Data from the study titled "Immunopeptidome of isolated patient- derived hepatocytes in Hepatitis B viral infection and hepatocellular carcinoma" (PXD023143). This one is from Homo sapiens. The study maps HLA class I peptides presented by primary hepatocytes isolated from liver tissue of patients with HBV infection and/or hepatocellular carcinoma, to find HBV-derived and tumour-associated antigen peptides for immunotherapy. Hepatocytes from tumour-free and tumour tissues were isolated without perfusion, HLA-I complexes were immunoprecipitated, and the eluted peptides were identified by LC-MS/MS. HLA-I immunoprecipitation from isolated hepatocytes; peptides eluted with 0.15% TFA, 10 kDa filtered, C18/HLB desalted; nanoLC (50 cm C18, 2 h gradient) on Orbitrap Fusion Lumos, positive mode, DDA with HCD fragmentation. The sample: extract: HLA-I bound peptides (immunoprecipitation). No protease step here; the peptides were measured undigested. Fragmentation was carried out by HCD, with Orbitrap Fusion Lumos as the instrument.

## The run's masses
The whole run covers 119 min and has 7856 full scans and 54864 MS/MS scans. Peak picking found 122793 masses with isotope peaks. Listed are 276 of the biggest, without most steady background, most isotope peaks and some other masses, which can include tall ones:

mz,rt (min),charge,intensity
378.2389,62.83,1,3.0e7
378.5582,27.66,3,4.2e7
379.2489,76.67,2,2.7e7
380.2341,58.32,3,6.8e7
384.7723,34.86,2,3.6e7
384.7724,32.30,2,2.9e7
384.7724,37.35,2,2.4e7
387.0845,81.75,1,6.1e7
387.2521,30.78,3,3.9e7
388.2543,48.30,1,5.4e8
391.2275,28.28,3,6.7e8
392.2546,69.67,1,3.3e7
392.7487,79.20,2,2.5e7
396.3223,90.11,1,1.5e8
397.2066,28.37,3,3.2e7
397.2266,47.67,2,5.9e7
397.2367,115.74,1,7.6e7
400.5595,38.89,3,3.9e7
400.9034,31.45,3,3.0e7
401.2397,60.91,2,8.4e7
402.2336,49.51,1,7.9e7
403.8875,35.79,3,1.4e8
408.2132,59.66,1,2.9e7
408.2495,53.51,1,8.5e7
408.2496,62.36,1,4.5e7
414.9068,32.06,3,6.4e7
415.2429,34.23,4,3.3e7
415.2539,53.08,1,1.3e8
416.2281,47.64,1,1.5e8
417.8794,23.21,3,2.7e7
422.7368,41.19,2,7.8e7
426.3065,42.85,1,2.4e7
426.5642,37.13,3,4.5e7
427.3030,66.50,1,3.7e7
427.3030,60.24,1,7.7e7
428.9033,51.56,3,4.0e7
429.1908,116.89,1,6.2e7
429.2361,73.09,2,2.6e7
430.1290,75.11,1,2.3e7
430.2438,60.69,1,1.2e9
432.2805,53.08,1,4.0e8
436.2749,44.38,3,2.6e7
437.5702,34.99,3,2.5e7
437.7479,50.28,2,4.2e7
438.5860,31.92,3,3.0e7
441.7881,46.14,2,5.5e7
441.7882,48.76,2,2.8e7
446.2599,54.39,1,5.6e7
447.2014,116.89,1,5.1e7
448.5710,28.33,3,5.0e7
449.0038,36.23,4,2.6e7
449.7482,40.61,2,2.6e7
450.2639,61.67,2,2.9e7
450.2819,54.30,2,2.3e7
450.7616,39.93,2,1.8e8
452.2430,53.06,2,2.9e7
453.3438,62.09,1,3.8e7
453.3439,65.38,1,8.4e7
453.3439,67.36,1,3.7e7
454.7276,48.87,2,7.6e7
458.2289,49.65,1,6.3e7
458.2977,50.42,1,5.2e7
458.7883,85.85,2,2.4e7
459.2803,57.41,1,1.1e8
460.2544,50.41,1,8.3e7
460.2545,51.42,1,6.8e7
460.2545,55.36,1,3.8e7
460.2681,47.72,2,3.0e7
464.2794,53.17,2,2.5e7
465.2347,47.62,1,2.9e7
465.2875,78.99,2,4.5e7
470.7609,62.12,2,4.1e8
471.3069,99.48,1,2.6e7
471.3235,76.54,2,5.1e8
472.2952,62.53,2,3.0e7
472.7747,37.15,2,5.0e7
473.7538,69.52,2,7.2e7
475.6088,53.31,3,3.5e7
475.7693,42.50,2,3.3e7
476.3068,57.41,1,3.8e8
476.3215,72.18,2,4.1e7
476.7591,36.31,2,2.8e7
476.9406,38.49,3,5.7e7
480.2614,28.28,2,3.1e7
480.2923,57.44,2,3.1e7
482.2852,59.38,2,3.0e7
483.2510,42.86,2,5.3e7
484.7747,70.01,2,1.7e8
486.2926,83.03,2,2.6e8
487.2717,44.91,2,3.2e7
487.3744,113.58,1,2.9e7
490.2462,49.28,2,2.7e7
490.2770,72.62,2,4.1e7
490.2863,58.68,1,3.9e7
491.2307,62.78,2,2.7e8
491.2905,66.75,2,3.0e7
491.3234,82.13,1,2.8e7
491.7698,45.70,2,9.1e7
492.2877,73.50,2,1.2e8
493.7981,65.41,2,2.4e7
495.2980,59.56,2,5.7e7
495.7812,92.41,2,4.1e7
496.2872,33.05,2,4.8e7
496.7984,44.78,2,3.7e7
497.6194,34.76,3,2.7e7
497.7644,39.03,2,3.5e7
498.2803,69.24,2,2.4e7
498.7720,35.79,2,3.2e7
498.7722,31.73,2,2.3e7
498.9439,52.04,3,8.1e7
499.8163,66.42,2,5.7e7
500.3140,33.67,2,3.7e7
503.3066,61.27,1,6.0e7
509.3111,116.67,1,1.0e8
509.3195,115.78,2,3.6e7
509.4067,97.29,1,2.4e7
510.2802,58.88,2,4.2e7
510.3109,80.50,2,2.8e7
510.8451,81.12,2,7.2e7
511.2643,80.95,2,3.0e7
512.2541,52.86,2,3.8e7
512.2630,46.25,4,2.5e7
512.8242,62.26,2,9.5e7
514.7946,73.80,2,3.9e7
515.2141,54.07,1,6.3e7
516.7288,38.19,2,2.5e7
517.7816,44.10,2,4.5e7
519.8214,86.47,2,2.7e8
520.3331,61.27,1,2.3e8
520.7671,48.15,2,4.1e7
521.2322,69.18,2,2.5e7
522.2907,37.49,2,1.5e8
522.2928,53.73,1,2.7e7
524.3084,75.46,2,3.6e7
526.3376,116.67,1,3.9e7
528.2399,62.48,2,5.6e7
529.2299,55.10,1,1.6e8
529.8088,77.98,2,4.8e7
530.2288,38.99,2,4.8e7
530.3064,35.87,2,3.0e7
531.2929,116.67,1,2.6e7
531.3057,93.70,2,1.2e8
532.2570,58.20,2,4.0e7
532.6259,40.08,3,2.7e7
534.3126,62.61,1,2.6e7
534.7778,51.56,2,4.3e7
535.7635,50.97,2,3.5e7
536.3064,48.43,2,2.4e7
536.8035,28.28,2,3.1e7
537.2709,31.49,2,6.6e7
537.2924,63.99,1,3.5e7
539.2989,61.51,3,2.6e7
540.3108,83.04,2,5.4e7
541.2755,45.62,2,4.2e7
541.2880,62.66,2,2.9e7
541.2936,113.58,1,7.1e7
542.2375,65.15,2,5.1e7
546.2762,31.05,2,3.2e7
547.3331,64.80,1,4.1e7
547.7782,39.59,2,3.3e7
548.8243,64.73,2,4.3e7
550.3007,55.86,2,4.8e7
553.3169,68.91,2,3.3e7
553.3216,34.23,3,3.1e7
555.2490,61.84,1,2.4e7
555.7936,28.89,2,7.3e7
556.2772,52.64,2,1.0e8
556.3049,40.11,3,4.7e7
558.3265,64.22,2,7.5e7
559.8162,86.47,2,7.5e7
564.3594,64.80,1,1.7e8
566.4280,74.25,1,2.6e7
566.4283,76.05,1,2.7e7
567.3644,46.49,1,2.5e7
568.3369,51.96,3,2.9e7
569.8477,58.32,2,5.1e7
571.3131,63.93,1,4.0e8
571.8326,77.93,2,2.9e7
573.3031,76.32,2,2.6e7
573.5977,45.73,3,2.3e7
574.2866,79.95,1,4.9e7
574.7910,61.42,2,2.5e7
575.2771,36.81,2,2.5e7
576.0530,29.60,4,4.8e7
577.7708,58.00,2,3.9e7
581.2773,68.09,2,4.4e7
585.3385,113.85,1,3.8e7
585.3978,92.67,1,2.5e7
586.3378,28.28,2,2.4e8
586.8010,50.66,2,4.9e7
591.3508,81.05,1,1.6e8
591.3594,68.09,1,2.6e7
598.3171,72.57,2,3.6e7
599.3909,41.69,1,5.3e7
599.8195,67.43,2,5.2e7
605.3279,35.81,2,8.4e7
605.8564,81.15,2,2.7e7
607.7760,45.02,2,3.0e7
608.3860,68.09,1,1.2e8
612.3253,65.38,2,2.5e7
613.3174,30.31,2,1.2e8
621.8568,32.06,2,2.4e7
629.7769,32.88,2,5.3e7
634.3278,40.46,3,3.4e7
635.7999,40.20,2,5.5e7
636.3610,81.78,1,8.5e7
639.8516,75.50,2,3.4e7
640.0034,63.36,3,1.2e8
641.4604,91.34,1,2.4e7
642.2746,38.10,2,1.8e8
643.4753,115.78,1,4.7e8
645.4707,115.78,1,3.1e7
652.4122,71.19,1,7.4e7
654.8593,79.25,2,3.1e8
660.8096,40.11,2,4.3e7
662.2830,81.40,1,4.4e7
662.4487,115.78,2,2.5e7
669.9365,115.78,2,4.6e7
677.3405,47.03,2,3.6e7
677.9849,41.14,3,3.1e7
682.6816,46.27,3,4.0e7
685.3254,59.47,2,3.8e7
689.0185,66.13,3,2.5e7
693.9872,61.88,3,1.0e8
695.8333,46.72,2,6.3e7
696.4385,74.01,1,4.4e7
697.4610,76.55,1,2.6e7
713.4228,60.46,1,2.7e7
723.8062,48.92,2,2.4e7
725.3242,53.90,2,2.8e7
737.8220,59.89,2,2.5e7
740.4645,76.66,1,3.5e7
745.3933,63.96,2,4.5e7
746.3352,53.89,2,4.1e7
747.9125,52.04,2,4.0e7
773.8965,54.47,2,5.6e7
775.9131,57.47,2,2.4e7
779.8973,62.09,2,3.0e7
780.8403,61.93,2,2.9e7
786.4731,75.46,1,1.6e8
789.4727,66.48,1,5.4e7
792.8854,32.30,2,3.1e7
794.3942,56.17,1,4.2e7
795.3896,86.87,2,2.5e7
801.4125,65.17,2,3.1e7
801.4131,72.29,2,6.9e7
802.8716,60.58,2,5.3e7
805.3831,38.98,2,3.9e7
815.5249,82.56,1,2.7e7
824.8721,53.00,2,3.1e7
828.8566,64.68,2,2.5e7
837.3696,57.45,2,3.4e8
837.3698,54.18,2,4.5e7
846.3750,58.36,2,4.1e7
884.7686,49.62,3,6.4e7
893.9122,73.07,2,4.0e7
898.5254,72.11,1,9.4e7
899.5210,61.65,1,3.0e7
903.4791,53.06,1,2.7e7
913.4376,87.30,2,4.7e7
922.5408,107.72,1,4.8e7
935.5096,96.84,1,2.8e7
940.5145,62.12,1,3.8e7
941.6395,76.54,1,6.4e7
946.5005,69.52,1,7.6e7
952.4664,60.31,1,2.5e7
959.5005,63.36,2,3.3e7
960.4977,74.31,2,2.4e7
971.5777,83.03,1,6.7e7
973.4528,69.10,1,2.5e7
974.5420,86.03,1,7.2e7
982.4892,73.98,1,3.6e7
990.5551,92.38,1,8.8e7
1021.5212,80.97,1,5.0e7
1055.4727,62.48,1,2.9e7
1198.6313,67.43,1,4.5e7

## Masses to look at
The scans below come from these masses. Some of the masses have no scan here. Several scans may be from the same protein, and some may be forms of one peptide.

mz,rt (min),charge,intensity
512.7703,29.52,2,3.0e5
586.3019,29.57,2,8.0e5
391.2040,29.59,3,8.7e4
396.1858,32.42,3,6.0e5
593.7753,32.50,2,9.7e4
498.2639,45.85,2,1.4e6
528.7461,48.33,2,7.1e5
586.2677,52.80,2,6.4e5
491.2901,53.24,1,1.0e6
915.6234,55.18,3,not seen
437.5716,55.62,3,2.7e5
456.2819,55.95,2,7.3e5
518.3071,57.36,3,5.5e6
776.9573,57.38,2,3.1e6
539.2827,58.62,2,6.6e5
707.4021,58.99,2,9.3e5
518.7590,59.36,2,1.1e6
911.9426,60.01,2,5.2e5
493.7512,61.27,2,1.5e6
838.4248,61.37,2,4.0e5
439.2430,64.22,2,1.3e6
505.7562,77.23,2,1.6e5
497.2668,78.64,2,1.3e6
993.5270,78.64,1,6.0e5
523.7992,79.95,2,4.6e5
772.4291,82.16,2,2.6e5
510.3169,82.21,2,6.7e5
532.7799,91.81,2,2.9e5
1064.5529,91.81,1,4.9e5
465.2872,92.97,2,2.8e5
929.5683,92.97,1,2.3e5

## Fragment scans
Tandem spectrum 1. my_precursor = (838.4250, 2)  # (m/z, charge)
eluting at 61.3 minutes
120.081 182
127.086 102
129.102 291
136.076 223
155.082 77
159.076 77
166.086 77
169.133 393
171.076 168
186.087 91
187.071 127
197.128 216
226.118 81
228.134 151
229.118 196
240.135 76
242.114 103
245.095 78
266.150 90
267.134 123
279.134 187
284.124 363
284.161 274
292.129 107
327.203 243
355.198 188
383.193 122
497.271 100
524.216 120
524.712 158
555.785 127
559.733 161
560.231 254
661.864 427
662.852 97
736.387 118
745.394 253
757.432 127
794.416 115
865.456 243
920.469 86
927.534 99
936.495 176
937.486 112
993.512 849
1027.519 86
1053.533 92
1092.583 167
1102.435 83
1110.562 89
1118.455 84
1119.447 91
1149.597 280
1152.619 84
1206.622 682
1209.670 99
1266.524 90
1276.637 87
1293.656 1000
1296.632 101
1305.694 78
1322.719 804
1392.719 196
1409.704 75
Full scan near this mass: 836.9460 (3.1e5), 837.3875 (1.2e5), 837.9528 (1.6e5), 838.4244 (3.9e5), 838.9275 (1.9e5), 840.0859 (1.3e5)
Fragment ions:
1293.656  y14
993.512  y10
1206.622  y13
169.133  internal PV-CO
284.124  b3
1149.597  y12
284.161  internal PVS
745.394  y16²⁺
865.456  y8
197.128  internal PV
1392.719  y15
355.198  a4
120.081  immonium F
936.495  y9
1092.583  y11
228.134  internal NL
187.071  b2
267.134  y2
383.193  b4
736.387  y16-H2O²⁺
794.416  y7
1296.632  b15
497.271  internal PVSGGV
266.150  internal PVS-H2O
1276.637  y14-NH3
159.076  a2
166.086  y1
1409.704  b16
Rank 1: DAPVSGGVGAARSGNLTF
Reliability: confident, 99%
Also possible: n/a

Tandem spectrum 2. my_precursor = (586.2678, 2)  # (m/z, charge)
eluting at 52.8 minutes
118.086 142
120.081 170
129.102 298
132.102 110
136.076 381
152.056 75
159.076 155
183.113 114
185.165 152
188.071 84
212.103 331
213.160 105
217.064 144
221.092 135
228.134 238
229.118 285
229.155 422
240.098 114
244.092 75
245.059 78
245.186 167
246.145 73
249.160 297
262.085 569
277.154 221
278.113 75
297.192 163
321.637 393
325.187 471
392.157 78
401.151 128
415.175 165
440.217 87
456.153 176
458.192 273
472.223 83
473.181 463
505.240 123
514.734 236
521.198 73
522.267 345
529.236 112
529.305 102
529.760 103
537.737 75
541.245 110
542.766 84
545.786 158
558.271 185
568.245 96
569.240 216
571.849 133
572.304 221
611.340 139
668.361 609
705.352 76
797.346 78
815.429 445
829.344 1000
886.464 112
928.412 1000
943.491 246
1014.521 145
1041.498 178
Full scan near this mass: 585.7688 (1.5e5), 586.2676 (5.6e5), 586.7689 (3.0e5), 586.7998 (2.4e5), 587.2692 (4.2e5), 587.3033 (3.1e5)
Fragment ions:
136.076  immonium Y
249.160  a2
229.118  y2-NH3
228.134  y2-H2O
277.154  b2
118.086  y1
440.217  b3
797.346  b6
246.145  y2
Rank 1: YLYNNEEQV
Reliability: fairly confident, 90%
Also possible: n/a

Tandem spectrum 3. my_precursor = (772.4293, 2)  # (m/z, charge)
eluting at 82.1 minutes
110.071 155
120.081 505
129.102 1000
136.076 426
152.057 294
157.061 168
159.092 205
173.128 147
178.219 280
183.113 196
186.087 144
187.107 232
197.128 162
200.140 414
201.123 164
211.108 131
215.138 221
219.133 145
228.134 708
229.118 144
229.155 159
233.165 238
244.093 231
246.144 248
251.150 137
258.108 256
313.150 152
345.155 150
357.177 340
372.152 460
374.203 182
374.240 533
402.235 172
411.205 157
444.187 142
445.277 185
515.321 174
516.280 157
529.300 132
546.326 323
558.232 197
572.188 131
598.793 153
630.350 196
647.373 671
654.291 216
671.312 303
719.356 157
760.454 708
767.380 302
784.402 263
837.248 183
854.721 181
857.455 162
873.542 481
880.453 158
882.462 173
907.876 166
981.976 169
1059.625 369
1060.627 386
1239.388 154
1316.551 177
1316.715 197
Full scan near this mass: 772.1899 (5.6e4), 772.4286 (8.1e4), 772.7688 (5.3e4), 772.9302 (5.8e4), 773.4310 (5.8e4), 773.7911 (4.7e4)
Fragment ions:
228.134  b2
760.454  y7
647.373  y6
374.240  y3
873.542  y8
372.152  internal NEQ
200.140  a2
1060.627  y9+i
1059.625  y9
357.177  b3
546.326  y5
671.312  b5
767.380  b6-NH3
784.402  b6
258.108  internal EQ
246.144  y2
244.093  internal NE
215.138  internal LT
654.291  b5-NH3
159.092  immonium W
558.232  internal NEQW
1316.715  y11
630.350  y6-NH3
445.277  y4
402.235  internal TTAK
197.128  internal LT-H2O
880.453  b7-NH3
229.118  y2-NH3
444.187  internal EQW
529.300  y5-NH3
211.108  b2-NH3
Rank 1: INEQWLLTTAKNL
Reliability: confident, 99%
Also possible: n/a

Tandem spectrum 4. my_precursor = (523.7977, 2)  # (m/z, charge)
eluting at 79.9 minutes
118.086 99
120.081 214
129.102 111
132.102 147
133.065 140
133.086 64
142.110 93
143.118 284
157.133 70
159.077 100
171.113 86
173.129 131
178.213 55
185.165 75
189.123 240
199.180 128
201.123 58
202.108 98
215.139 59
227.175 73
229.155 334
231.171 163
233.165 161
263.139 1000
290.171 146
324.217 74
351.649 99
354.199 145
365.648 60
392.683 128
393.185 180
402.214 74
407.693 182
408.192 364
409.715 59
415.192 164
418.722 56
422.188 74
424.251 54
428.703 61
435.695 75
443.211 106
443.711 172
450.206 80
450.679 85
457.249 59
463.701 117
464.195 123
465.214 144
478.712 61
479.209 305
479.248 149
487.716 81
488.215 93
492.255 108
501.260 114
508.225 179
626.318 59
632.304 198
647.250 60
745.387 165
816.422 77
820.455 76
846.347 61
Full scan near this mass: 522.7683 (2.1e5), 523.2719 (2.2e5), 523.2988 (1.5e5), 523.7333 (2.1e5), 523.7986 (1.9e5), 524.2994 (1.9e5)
Fragment ions:
120.081  immonium F
632.304  b5
745.387  b6
231.171  y2
233.165  a2
118.086  y1
816.422  b7
Rank 1: FIQDQIALV
Reliability: fairly confident, 85%
Also possible: ITAMTNLAIV [doubtful, 5%]
Different peptides fit this precursor.

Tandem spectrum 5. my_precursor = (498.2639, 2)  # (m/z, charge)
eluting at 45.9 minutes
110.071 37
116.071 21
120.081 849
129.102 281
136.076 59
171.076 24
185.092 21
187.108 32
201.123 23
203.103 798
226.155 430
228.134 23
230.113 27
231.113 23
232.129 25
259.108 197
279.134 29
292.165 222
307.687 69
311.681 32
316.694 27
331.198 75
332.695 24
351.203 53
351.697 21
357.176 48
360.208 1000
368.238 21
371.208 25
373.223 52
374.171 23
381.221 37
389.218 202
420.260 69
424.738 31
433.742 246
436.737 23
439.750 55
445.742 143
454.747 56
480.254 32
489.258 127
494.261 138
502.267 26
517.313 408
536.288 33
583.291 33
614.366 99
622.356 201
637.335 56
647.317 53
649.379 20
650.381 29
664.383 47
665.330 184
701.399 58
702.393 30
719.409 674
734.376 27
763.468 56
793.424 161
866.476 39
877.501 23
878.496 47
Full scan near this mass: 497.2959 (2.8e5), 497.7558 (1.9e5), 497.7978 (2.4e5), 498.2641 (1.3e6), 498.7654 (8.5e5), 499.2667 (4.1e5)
Fragment ions:
360.208  y6²⁺
120.081  immonium F
203.103  y2
719.409  y6
226.155  internal PK
517.313  internal PKYK
433.742  y7²⁺
292.165  internal KY
389.218  internal PKY
622.356  y5
259.108  b2-H2O
665.330  b5
793.424  b6
445.742  b7²⁺
494.261  y4
489.258  precursor-H2O²⁺
614.366  internal PKYKP
331.198  y3
420.260  internal KYK
136.076  immonium Y
701.399  y6-H2O
637.335  a5
351.203  y6-H2O²⁺
647.317  b5-H2O
373.223  internal FPK
866.476  y7
536.288  internal FPKY
311.681  y5²⁺
424.738  y7-H2O²⁺
502.267  b4
436.737  b7-H2O²⁺
374.171  b3
185.092  y2-H2O
351.697  y6-NH3²⁺
Rank 1: [+42.0106]-SFPKYKPS
Reliability: confident, 99%
Also possible: n/a

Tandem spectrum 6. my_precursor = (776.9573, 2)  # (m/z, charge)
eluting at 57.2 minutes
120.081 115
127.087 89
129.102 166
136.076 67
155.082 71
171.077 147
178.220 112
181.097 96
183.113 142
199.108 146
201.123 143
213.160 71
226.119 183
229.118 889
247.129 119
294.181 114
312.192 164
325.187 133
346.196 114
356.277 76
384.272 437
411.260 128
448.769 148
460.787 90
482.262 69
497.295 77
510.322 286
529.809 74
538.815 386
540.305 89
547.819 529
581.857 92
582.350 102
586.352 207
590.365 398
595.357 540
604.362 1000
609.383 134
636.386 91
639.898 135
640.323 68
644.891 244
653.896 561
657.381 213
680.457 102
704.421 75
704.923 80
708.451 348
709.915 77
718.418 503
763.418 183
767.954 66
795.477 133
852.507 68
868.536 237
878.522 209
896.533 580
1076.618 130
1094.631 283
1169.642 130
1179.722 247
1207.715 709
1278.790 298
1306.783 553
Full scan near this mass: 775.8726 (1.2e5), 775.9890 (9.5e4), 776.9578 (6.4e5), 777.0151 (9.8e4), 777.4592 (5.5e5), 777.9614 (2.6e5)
Fragment ions:
604.362  b11²⁺
229.118  y2-H2O
1207.715  b11
896.533  b8
653.896  b12²⁺
1306.783  b12
595.357  b11-H2O²⁺
547.819  b10²⁺
718.418  b13²⁺
384.272  b3
538.815  b10-H2O²⁺
708.451  b6
1278.790  a12
1094.631  b10
1179.722  a11
644.891  b12-H2O²⁺
868.536  a8
657.381  y6
878.522  b8-H2O
226.119  internal PQ
312.192  internal PTL
448.769  b8²⁺
199.108  internal TP
609.383  b5
325.187  internal VPQ
795.477  b7
1076.618  b10-H2O
1169.642  y11
411.260  internal PTLV
247.129  y2
346.196  y3
294.181  internal PTL-H2O
680.457  a6
181.097  internal TP-H2O
540.305  internal PTLVE
497.295  b9²⁺
356.277  a3
213.160  internal LV
767.954  precursor-H2O²⁺
Rank 1: RKVPQVSTPTLVEV
Reliability: confident, 99%
Also possible: n/a

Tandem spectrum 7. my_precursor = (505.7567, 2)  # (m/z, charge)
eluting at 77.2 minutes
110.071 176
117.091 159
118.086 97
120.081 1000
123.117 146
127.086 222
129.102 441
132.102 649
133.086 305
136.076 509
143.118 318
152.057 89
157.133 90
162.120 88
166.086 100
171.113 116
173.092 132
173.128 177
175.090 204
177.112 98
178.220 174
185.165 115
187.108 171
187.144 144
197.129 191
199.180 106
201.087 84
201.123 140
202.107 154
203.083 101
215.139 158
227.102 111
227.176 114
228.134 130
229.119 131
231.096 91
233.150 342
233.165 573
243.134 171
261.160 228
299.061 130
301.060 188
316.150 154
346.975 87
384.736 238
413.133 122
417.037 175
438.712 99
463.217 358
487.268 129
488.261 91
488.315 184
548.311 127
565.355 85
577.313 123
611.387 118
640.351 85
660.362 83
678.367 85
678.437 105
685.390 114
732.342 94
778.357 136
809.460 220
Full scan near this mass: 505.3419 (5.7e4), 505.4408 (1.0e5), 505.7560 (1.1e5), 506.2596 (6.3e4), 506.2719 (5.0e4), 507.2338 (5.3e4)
Fragment ions:
120.081  immonium F
132.102  y1
233.165  a2
463.217  b4
233.150  y2
261.160  b2
215.139  y2-H2O
316.150  internal LSD
778.357  b7
732.342  y7-H2O
Rank 1: FLSDISDTL
Reliability: leaning, 75%
Also possible: something unlisted [doubtful, 25%]

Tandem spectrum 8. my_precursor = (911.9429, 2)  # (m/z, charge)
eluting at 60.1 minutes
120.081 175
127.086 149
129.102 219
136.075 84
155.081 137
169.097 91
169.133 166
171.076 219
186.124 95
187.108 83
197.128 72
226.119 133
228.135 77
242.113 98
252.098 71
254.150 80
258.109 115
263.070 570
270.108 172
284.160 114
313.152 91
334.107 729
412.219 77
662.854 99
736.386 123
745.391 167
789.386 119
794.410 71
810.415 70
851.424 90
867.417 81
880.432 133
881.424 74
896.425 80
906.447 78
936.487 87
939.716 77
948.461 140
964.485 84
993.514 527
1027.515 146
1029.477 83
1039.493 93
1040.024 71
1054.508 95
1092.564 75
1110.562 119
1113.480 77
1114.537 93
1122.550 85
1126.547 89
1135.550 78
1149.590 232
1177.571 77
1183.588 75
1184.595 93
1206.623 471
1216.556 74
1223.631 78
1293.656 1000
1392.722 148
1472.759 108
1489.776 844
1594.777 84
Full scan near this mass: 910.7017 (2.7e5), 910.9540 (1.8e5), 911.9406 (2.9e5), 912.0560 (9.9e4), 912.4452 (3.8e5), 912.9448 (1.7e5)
Against scan 1, the neutral mass is about 147.04 Da heavier. The peaks in common include that scan's y7, y9, y10, y13, y14, y15 and y16²⁺. Moved by the same mass: scan 1's b2 to 334.107 (b3 here).
Fragment ions:
1293.656  y14
1489.776  y16
334.107  b3
263.070  b2
993.514  y10
1206.623  y13
120.081  immonium F
270.108  b3-CH4SO
745.391  y16²⁺
169.133  internal PV-CO
1392.722  y15
736.386  y16-H2O²⁺
284.160  internal PVS
1472.759  y16-NH3
169.097  internal AP
936.487  y9
187.108  internal VS
228.135  internal NL
197.128  internal PV
794.410  y7
Rank 1: M[+15.9949]DAPVSGGVGAARSGNLTF
Reliability: confident, 99%
Also possible: n/a

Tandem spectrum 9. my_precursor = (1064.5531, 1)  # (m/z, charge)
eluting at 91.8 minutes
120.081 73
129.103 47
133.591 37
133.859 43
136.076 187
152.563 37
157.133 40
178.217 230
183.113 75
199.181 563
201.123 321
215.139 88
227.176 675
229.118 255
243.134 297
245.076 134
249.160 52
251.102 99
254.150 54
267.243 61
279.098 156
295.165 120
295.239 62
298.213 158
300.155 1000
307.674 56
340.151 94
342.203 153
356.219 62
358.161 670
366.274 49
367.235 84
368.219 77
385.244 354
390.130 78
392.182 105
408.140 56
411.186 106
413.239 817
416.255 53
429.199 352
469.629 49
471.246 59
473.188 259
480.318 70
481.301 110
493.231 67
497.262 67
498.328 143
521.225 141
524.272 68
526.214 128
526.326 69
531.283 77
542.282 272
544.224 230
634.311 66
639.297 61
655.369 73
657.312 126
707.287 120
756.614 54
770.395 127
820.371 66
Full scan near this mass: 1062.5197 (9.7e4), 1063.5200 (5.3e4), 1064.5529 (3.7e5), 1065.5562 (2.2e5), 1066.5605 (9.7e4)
Fragment ions:
300.155  internal LAD
413.239  b4
227.176  b2
358.161  internal DLE
199.181  a2
385.244  a4
429.199  internal ADLE
473.188  internal DLED
136.076  immonium Y
298.213  b3
498.328  a5
521.225  y4-H2O
770.395  b7
295.165  y2
392.182  y3-H2O
340.151  internal DLE-H2O
390.130  internal EDY-H2O
655.369  b6
526.326  b5
634.311  y5-H2O
820.371  y7-H2O
408.140  internal EDY
Rank 1: ILADLEDYL
Reliability: fairly confident, 95%
Also possible: n/a

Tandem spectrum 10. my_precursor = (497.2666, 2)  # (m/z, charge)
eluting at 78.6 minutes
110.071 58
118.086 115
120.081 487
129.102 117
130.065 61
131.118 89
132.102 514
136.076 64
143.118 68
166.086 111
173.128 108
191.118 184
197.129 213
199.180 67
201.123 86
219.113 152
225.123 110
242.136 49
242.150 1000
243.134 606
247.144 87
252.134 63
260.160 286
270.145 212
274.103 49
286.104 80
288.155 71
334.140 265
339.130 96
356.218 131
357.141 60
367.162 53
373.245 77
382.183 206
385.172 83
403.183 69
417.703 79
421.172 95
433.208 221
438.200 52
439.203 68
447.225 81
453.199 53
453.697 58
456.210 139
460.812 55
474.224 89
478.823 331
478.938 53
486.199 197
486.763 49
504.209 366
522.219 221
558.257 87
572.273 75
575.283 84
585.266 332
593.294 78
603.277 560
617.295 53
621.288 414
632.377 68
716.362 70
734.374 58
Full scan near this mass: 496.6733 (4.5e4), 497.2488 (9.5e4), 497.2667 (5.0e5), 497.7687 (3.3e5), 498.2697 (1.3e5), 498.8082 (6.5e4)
Fragment ions:
242.150  y2-H2O
243.134  y2-NH3
603.277  b6-H2O
132.102  y1
120.081  immonium F
621.288  b6
504.209  b5-H2O
260.160  y2
334.140  b3
522.219  b5
270.145  internal STV-H2O
191.118  a2
219.113  b2
356.218  y3-NH3
173.128  internal TV-CO
421.172  b4
201.123  internal TV
593.294  a6
373.245  y3
288.155  internal STV
716.362  b7-H2O
403.183  internal DSTV
734.374  b7
274.103  internal ADS
Rank 1: FADSTVLQL
Reliability: confident, 98%
Also possible: n/a

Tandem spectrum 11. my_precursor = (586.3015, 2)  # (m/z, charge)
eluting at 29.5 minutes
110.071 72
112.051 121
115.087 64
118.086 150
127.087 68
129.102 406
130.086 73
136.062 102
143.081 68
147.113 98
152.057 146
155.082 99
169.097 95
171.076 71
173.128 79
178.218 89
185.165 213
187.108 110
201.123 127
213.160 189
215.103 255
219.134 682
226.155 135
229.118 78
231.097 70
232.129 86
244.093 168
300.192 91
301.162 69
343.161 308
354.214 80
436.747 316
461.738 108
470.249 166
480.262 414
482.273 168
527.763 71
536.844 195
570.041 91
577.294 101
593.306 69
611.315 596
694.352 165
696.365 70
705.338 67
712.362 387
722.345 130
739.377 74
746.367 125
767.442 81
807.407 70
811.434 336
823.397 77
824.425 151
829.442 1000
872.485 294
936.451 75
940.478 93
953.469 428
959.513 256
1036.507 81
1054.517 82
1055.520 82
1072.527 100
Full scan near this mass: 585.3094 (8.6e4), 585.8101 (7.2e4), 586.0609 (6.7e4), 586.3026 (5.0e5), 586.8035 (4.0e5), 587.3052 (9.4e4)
Fragment ions:
829.442  y8
219.134  y2
611.315  internal PKQGAE
953.469  b9
811.434  y8-H2O
343.161  b3
215.103  b2
482.273  internal QPKQ
244.093  internal DQ
470.249  y9-H2O²⁺
824.425  b8
118.086  y1
226.155  internal PK
201.123  y2-H2O
187.108  a2
577.294  precursor-H2O²⁺
1072.527  y10
940.478  y9-NH3
1055.520  b10+i
1054.517  b10
1036.507  b10-H2O
354.214  internal QPK
936.451  b9-NH3
527.763  b10²⁺
807.407  b8-NH3
231.097  internal ET
696.365  b6
Rank 1: VDQPKQGAETV
Reliability: confident, 99%
Also possible: n/a

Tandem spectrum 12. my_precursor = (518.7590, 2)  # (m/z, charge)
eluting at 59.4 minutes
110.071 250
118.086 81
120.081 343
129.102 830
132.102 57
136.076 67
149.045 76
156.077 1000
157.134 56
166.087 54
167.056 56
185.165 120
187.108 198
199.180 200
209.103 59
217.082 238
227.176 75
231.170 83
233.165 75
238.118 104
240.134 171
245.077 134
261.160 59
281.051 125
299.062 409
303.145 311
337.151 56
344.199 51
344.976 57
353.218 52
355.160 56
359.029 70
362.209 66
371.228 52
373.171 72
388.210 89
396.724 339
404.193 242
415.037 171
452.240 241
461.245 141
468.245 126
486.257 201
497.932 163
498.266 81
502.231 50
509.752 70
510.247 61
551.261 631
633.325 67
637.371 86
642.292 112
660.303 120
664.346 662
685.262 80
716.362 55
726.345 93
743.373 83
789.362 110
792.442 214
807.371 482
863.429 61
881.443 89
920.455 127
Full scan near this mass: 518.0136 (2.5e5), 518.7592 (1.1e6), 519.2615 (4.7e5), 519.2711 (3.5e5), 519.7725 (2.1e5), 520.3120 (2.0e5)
Fragment ions:
156.077  y1
664.346  y5
551.261  y4
120.081  immonium F
396.724  y6²⁺
303.145  y2
110.071  immonium H
404.193  y3
452.240  y7-H2O²⁺
217.082  a2
792.442  y6
486.257  b4
461.245  y7²⁺
245.077  b2
468.245  b4-H2O
881.443  b7
388.210  y6-NH3²⁺
233.165  internal LF-CO
373.171  b3
509.752  precursor-H2O²⁺
633.325  b5
362.209  internal LFT
863.429  b7-H2O
510.247  precursor-NH3²⁺
261.160  internal LF
355.160  b3-H2O
716.362  b6-H2O
353.218  internal EKL-H2O
371.228  internal EKL
344.199  internal LFT-H2O
Rank 1: DEKLFTFH
Reliability: confident, 99%
Also possible: n/a

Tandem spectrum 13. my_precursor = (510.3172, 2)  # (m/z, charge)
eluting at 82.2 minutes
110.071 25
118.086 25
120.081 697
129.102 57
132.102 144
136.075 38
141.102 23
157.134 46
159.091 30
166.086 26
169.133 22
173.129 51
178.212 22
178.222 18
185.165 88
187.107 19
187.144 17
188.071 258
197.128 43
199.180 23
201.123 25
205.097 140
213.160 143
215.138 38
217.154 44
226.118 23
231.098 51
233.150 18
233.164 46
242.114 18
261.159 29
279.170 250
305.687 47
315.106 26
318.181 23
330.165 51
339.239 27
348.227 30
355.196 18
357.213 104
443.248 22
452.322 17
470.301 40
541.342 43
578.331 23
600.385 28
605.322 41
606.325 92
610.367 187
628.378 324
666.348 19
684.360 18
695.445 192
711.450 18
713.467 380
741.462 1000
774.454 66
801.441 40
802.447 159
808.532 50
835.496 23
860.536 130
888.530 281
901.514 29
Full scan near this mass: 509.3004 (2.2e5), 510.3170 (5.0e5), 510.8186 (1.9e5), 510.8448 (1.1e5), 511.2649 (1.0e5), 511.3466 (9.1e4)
Fragment ions:
741.462  b7
120.081  immonium F
713.467  a7
628.378  b6
888.530  b8
279.170  y2
610.367  b6-H2O
132.102  y1
860.536  a8
173.129  internal IS-CO
305.687  b6-H2O²⁺
541.342  b5
261.159  y2-H2O
600.385  a6
201.123  internal IS
Rank 1: RLISASLFL
Reliability: fairly confident, 95%
Also possible: n/a

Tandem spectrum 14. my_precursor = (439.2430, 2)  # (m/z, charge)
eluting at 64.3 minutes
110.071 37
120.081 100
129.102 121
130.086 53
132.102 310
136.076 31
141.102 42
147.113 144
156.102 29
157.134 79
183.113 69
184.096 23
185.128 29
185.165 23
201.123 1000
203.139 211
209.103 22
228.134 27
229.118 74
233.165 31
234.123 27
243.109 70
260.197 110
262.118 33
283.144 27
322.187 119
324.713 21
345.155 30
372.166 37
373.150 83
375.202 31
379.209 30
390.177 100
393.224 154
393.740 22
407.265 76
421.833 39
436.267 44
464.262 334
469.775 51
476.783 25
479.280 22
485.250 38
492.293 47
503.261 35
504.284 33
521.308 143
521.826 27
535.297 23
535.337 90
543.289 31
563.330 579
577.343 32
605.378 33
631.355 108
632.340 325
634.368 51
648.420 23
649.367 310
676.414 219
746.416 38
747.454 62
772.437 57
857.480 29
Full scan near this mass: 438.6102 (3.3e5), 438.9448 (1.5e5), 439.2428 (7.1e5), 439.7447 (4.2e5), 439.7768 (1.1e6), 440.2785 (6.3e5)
Fragment ions:
201.123  a2
632.340  y5-NH3
649.367  y5
147.113  y1
521.308  y4
129.102  y1-H2O
260.197  y2
390.177  internal QNF
120.081  immonium F
407.265  y3
229.118  b2
130.086  y1-NH3
503.261  internal LQNF
504.284  y4-NH3
375.202  internal NFL
Rank 1: DLQNFLK
Reliability: fairly confident, 90%
Also possible: n/a

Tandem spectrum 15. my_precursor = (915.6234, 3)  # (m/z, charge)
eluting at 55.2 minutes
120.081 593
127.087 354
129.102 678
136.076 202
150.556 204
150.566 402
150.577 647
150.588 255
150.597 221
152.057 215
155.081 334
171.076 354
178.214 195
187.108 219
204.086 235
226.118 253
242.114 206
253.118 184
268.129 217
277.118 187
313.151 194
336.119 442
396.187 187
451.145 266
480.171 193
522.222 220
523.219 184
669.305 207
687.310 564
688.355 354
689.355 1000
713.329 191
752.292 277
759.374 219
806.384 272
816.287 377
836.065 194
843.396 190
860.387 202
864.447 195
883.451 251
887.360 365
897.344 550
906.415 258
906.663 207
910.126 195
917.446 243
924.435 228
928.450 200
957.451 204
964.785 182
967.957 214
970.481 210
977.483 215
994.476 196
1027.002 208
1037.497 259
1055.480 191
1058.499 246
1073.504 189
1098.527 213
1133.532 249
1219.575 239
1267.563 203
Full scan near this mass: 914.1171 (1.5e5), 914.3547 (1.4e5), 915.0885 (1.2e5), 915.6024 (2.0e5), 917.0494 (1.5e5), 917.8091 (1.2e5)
Fragment ions: none made
Rank 1: unidentified

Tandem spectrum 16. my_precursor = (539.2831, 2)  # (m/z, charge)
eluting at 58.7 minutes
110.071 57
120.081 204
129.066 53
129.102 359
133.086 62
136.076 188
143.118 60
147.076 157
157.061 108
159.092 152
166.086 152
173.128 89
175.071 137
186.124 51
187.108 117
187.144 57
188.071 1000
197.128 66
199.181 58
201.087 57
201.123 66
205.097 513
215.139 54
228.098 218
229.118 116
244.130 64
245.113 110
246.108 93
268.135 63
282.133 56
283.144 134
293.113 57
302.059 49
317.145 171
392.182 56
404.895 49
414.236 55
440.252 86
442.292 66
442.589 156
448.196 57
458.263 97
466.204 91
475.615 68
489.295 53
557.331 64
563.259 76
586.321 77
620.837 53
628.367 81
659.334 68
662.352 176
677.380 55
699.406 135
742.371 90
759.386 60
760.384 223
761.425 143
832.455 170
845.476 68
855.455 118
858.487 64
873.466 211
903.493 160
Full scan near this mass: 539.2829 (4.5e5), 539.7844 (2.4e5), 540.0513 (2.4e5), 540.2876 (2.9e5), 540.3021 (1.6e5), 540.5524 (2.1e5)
Fragment ions:
205.097  y1
760.384  b8
228.098  b3-H2O
873.466  b9
662.352  y5
317.145  b4
832.455  y7
903.493  y8
147.076  a2
159.092  immonium W
761.425  y6
175.071  b2
855.455  b9-H2O
157.061  b2-H2O
458.263  internal KDTL
246.108  b3
742.371  b8-H2O
845.476  a9
659.334  b7
414.236  internal AVKD
Rank 1: SSAAVKDTLW
Reliability: confident, 99%
Also possible: n/a

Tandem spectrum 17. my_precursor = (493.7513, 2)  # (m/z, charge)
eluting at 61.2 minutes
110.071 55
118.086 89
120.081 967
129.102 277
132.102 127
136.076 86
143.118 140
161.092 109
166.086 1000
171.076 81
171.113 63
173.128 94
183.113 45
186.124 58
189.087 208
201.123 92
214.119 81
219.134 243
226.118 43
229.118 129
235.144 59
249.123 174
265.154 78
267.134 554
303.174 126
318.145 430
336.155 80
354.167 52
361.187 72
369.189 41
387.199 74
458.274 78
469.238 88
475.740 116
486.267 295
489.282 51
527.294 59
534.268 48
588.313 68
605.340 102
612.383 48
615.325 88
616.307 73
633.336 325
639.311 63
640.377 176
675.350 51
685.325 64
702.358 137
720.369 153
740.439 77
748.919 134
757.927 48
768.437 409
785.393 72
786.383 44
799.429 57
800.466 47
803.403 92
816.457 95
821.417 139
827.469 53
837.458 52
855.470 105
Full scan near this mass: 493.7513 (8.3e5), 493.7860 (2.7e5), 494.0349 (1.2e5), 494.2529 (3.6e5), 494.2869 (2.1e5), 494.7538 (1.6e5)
Fragment ions:
166.086  y1
120.081  immonium F
267.134  y2
633.336  b6
486.267  b5
189.087  internal ST
249.123  y2-H2O
720.369  b7
821.417  b8
702.358  b7-H2O
161.092  internal ST-CO
605.340  a6
803.403  b8-H2O
469.238  b5-NH3
615.325  b6-H2O
214.119  internal NV
171.076  internal ST-H2O
336.155  y3-H2O
458.274  a5
387.199  b4
616.307  b6-NH3
361.187  internal NVF
186.124  internal NV-CO
354.167  y3
489.282  internal KNVF
369.189  b4-H2O
Rank 1: GSKNVFSTF
Reliability: confident, 99%
Also possible: n/a

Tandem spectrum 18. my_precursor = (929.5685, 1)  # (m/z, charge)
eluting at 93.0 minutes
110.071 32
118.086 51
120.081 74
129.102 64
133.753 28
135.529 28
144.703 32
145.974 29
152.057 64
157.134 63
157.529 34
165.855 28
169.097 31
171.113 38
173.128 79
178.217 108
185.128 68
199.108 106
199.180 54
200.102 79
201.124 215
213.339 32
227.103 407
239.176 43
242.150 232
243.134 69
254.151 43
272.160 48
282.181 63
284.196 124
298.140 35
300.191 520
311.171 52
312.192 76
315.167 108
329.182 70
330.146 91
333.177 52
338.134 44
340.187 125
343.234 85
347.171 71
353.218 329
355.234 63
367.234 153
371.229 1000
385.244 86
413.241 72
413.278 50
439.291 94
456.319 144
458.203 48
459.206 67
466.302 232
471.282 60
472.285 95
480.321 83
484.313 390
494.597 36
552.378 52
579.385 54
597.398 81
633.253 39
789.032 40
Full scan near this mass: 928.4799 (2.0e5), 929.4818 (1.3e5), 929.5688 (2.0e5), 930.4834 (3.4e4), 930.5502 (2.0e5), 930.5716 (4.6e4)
Fragment ions:
371.229  b4
300.191  b3
484.313  b5
353.218  b4-H2O
466.302  b5-H2O
242.150  internal LQ
201.124  b2
456.319  a5
284.196  internal LVA
315.167  y3-H2O
343.234  a4
597.398  b6
173.128  a2
329.182  internal LQS
185.128  internal AI
355.234  internal ILQ
157.134  internal AI-CO
579.385  b6-H2O
333.177  y3
311.171  internal LQS-H2O
118.086  y1
171.113  internal VA
Rank 1: SLVAILQSV
Reliability: fairly confident, 90%
Also possible: n/a

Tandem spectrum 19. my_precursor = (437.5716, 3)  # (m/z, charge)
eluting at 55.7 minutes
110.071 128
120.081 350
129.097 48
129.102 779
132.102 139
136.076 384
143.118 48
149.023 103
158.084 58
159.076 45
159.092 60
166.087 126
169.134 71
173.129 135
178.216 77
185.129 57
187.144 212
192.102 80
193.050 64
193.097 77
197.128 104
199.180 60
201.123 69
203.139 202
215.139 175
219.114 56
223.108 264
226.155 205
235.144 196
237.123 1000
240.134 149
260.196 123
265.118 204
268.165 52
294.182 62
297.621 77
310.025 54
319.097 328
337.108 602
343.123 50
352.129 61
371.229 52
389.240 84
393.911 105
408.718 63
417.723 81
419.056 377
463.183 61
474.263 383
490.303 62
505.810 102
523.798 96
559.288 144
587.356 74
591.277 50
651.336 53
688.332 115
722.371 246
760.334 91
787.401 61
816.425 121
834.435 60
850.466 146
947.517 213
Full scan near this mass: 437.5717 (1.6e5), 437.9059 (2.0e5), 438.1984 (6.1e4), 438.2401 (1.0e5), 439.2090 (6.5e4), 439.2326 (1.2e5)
Fragment ions:
237.123  a2
136.076  immonium Y
474.263  y8²⁺
120.081  immonium F
722.371  y6
947.517  y8
265.118  b2
850.466  y7
559.288  internal PKAFD
132.102  y1
260.196  y2
688.332  internal PKAFDE
523.798  y9²⁺
389.240  y3
463.183  internal AFDE
651.336  y5
371.229  y3-H2O
Rank 1: TYVPKAFDEKL
Reliability: confident, 99%
Also possible: n/a

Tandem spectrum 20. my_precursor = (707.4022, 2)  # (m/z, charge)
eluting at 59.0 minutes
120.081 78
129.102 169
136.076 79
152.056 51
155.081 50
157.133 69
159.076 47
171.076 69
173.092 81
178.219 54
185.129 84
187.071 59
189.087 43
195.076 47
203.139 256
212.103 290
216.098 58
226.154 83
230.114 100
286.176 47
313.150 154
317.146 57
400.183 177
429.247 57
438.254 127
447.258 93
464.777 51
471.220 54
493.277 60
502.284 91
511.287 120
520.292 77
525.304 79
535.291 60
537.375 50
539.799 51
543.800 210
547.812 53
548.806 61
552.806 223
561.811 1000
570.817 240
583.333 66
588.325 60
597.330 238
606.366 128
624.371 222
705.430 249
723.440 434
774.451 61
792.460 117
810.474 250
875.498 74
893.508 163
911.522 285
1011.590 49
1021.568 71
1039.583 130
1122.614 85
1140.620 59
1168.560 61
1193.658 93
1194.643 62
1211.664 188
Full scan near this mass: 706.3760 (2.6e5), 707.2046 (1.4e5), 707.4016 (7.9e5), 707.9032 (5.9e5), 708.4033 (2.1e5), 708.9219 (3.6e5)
Fragment ions:
561.811  b11-H2O²⁺
723.440  b7
212.103  internal TQ-H2O
911.522  b9
203.139  y2
810.474  b8
705.430  b7-H2O
570.817  b11²⁺
597.330  b12-H2O²⁺
624.371  b6
1211.664  b12
893.508  b9-H2O
1039.583  b10
606.366  b6-H2O
511.287  b10-H2O²⁺
792.460  b8-H2O
230.114  internal TQ
1193.658  b12-H2O
447.258  b9-H2O²⁺
1122.614  b11-H2O
185.129  y2-H2O
226.154  internal PK
173.092  internal TA
525.304  b5
520.292  b10²⁺
1021.568  b10-H2O
171.076  internal ST-H2O
1194.643  b12-NH3
187.071  b2
1140.620  b11
317.146  internal STQ
537.375  internal PKLVV
155.081  internal GP
1011.590  a10
159.076  a2
286.176  internal VVS
189.087  internal ST
Rank 1: EGPKLVVSTQTALA
Reliability: confident, 99%
Also possible: n/a

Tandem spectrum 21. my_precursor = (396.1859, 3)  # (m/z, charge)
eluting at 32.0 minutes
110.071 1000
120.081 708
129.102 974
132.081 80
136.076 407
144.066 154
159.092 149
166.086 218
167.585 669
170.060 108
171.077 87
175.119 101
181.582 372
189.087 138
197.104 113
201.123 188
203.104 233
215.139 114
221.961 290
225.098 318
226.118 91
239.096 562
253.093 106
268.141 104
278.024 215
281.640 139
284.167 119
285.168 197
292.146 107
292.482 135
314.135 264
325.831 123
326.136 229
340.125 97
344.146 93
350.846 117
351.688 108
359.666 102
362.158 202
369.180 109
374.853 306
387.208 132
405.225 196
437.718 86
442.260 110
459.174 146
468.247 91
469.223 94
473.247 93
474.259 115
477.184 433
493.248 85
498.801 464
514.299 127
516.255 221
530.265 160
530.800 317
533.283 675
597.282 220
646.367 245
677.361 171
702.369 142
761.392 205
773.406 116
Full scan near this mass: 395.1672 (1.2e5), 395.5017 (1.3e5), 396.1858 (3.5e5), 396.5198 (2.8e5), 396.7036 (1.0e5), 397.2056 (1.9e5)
Fragment ions:
110.071  immonium H
120.081  immonium F
533.283  y4-CH4SO
239.096  b4²⁺
477.184  b4
181.582  b3²⁺
225.098  b2
374.853  precursor-CH4SO³⁺
646.367  y5-CH4SO
597.282  y4
166.086  y1
761.392  y6-CH4SO
362.158  b3
405.225  y3-CH4SO
459.174  b4-H2O
197.104  a2
359.666  b6²⁺
340.125  internal SHD
469.223  y3
344.146  b3-H2O
437.718  b7²⁺
Rank 1: HSHDLQRM[+15.9949]F
Reliability: confident, 99%
Also possible: n/a

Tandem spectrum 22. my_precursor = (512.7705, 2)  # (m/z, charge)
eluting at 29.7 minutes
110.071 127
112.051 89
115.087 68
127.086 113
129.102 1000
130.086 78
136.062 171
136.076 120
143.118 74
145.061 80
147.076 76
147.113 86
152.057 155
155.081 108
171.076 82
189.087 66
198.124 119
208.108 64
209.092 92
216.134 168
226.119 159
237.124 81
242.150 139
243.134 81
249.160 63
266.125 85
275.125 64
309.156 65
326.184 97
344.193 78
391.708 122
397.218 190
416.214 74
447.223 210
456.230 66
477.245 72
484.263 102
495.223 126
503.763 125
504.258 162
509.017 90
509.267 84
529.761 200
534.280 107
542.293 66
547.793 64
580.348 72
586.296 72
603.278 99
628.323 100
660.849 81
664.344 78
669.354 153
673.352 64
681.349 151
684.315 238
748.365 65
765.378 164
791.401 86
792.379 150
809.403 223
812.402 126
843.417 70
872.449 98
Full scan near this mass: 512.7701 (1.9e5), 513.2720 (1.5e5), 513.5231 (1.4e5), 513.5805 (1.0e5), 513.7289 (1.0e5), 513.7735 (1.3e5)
Fragment ions:
809.403  y6
447.223  b7²⁺
397.218  y3
216.134  b2
765.378  b6
504.258  precursor-NH3²⁺
681.349  y5
792.379  y6-NH3
242.150  y2-H2O
110.071  immonium H
503.763  precursor-H2O²⁺
198.124  b2-H2O
534.280  y4
628.323  b5
326.184  b3-H2O
243.134  y2-NH3
344.193  b3
Rank 1: SKQFHHQL
Reliability: confident, 98%
Also possible: n/a

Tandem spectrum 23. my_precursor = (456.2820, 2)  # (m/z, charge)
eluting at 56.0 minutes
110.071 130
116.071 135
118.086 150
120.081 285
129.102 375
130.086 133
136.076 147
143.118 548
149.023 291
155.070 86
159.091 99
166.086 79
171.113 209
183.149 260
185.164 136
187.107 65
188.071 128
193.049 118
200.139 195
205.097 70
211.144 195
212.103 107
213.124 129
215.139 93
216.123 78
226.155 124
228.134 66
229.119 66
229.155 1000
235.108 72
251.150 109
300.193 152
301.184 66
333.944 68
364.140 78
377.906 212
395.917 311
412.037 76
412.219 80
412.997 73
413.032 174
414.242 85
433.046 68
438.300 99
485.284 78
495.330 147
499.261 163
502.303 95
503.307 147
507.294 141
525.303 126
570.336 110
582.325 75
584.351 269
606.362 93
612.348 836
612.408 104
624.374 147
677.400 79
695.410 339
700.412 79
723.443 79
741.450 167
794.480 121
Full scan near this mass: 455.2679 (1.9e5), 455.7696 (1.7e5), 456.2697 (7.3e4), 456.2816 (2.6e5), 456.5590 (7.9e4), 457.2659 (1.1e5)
Fragment ions:
143.118  a2
695.410  b7
171.113  b2
741.450  y7
118.086  y1
794.480  b8
612.408  y6
723.443  y7-H2O
677.400  b7-H2O
582.325  b6
Rank 1: AVEGPKLVV
Reliability: confident, 99%
Also possible: n/a

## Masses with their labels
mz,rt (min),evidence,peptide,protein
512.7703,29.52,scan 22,SKQFHHQL,EIF3CL (or a close relative)
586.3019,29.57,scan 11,VDQPKQGAETV,ENTPD5
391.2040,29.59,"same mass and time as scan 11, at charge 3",VDQPKQGAETV,ENTPD5
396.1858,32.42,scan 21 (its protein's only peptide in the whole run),HSHDLQRM[+15.9949]F,SP100 (rests on one peptide)
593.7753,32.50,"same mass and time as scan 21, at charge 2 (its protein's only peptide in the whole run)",HSHDLQRM[+15.9949]F,SP100 (rests on one peptide)
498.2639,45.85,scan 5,[+42.0106]-SFPKYKPS,NDUFB4
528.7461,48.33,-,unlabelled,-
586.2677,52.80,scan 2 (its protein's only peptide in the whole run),YLYNNEEQV,AKR1C4 (rests on one peptide)
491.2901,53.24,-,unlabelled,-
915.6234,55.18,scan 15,unlabelled,-
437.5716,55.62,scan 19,TYVPKAFDEKL,"ALB of Bos taurus, a contaminant"
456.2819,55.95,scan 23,AVEGPKLVV,"ALB of Bos taurus, a contaminant"
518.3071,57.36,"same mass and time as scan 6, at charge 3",RKVPQVSTPTLVEV,"ALB of Bos taurus, a contaminant"
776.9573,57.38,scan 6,RKVPQVSTPTLVEV,"ALB of Bos taurus, a contaminant"
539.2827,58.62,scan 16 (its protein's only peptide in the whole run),SSAAVKDTLW,ERBIN (rests on one peptide)
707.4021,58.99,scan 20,EGPKLVVSTQTALA,"ALB of Bos taurus, a contaminant"
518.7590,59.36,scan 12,DEKLFTFH,"ALB of Bos taurus, a contaminant"
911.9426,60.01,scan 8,M[+15.9949]DAPVSGGVGAARSGNLTF,HIBADH
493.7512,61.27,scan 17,GSKNVFSTF,ATL3
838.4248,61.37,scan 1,DAPVSGGVGAARSGNLTF,HIBADH
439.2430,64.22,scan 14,DLQNFLK,-
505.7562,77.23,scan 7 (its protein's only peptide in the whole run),FLSDISDTL (uncertain),"MLXIPL, if the peptide is right (rests on one peptide)"
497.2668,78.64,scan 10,FADSTVLQL,ENTPD5
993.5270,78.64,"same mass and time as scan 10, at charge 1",FADSTVLQL,ENTPD5
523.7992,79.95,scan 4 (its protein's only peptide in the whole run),FIQDQIALV,PRADC1 (rests on one peptide)
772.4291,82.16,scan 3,INEQWLLTTAKNL,HPR (or a close relative)
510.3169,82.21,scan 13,RLISASLFL,RASAL2 (or a close relative)
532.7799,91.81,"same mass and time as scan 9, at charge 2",ILADLEDYL,EIF3CL (or a close relative)
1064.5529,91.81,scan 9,ILADLEDYL,EIF3CL (or a close relative)
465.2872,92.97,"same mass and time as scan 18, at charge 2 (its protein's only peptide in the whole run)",SLVAILQSV,IFI27L1 (rests on one peptide)
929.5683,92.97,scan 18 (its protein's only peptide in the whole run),SLVAILQSV,IFI27L1 (rests on one peptide)

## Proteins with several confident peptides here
- Scans 1 and 8: 2 peptides of 3-hydroxyisobutyrate dehydrogenase, mitochondrial (HIBADH, P31937). These scans cover residues 155-173 of its 336 residues.
- Scans 6, 12, 19, 20 and 23: 5 peptides of Albumin (ALB, P02769, Bos taurus), a common contaminant. These scans cover residues 436-449, 519-533 and 592-607 of its 607 residues.
- Scans 9 and 22: 2 peptides of Eukaryotic translation initiation factor 3 subunit C-like protein (EIF3CL, B5ME19). These scans cover residues 109-117 and 712-719 of its 914 residues. Each could also come from a close relative.
- Scans 10 and 11: 2 peptides of Nucleoside diphosphate phosphatase ENTPD5 (ENTPD5, O75356). These scans cover residues 94-104 and 393-401 of its 428 residues.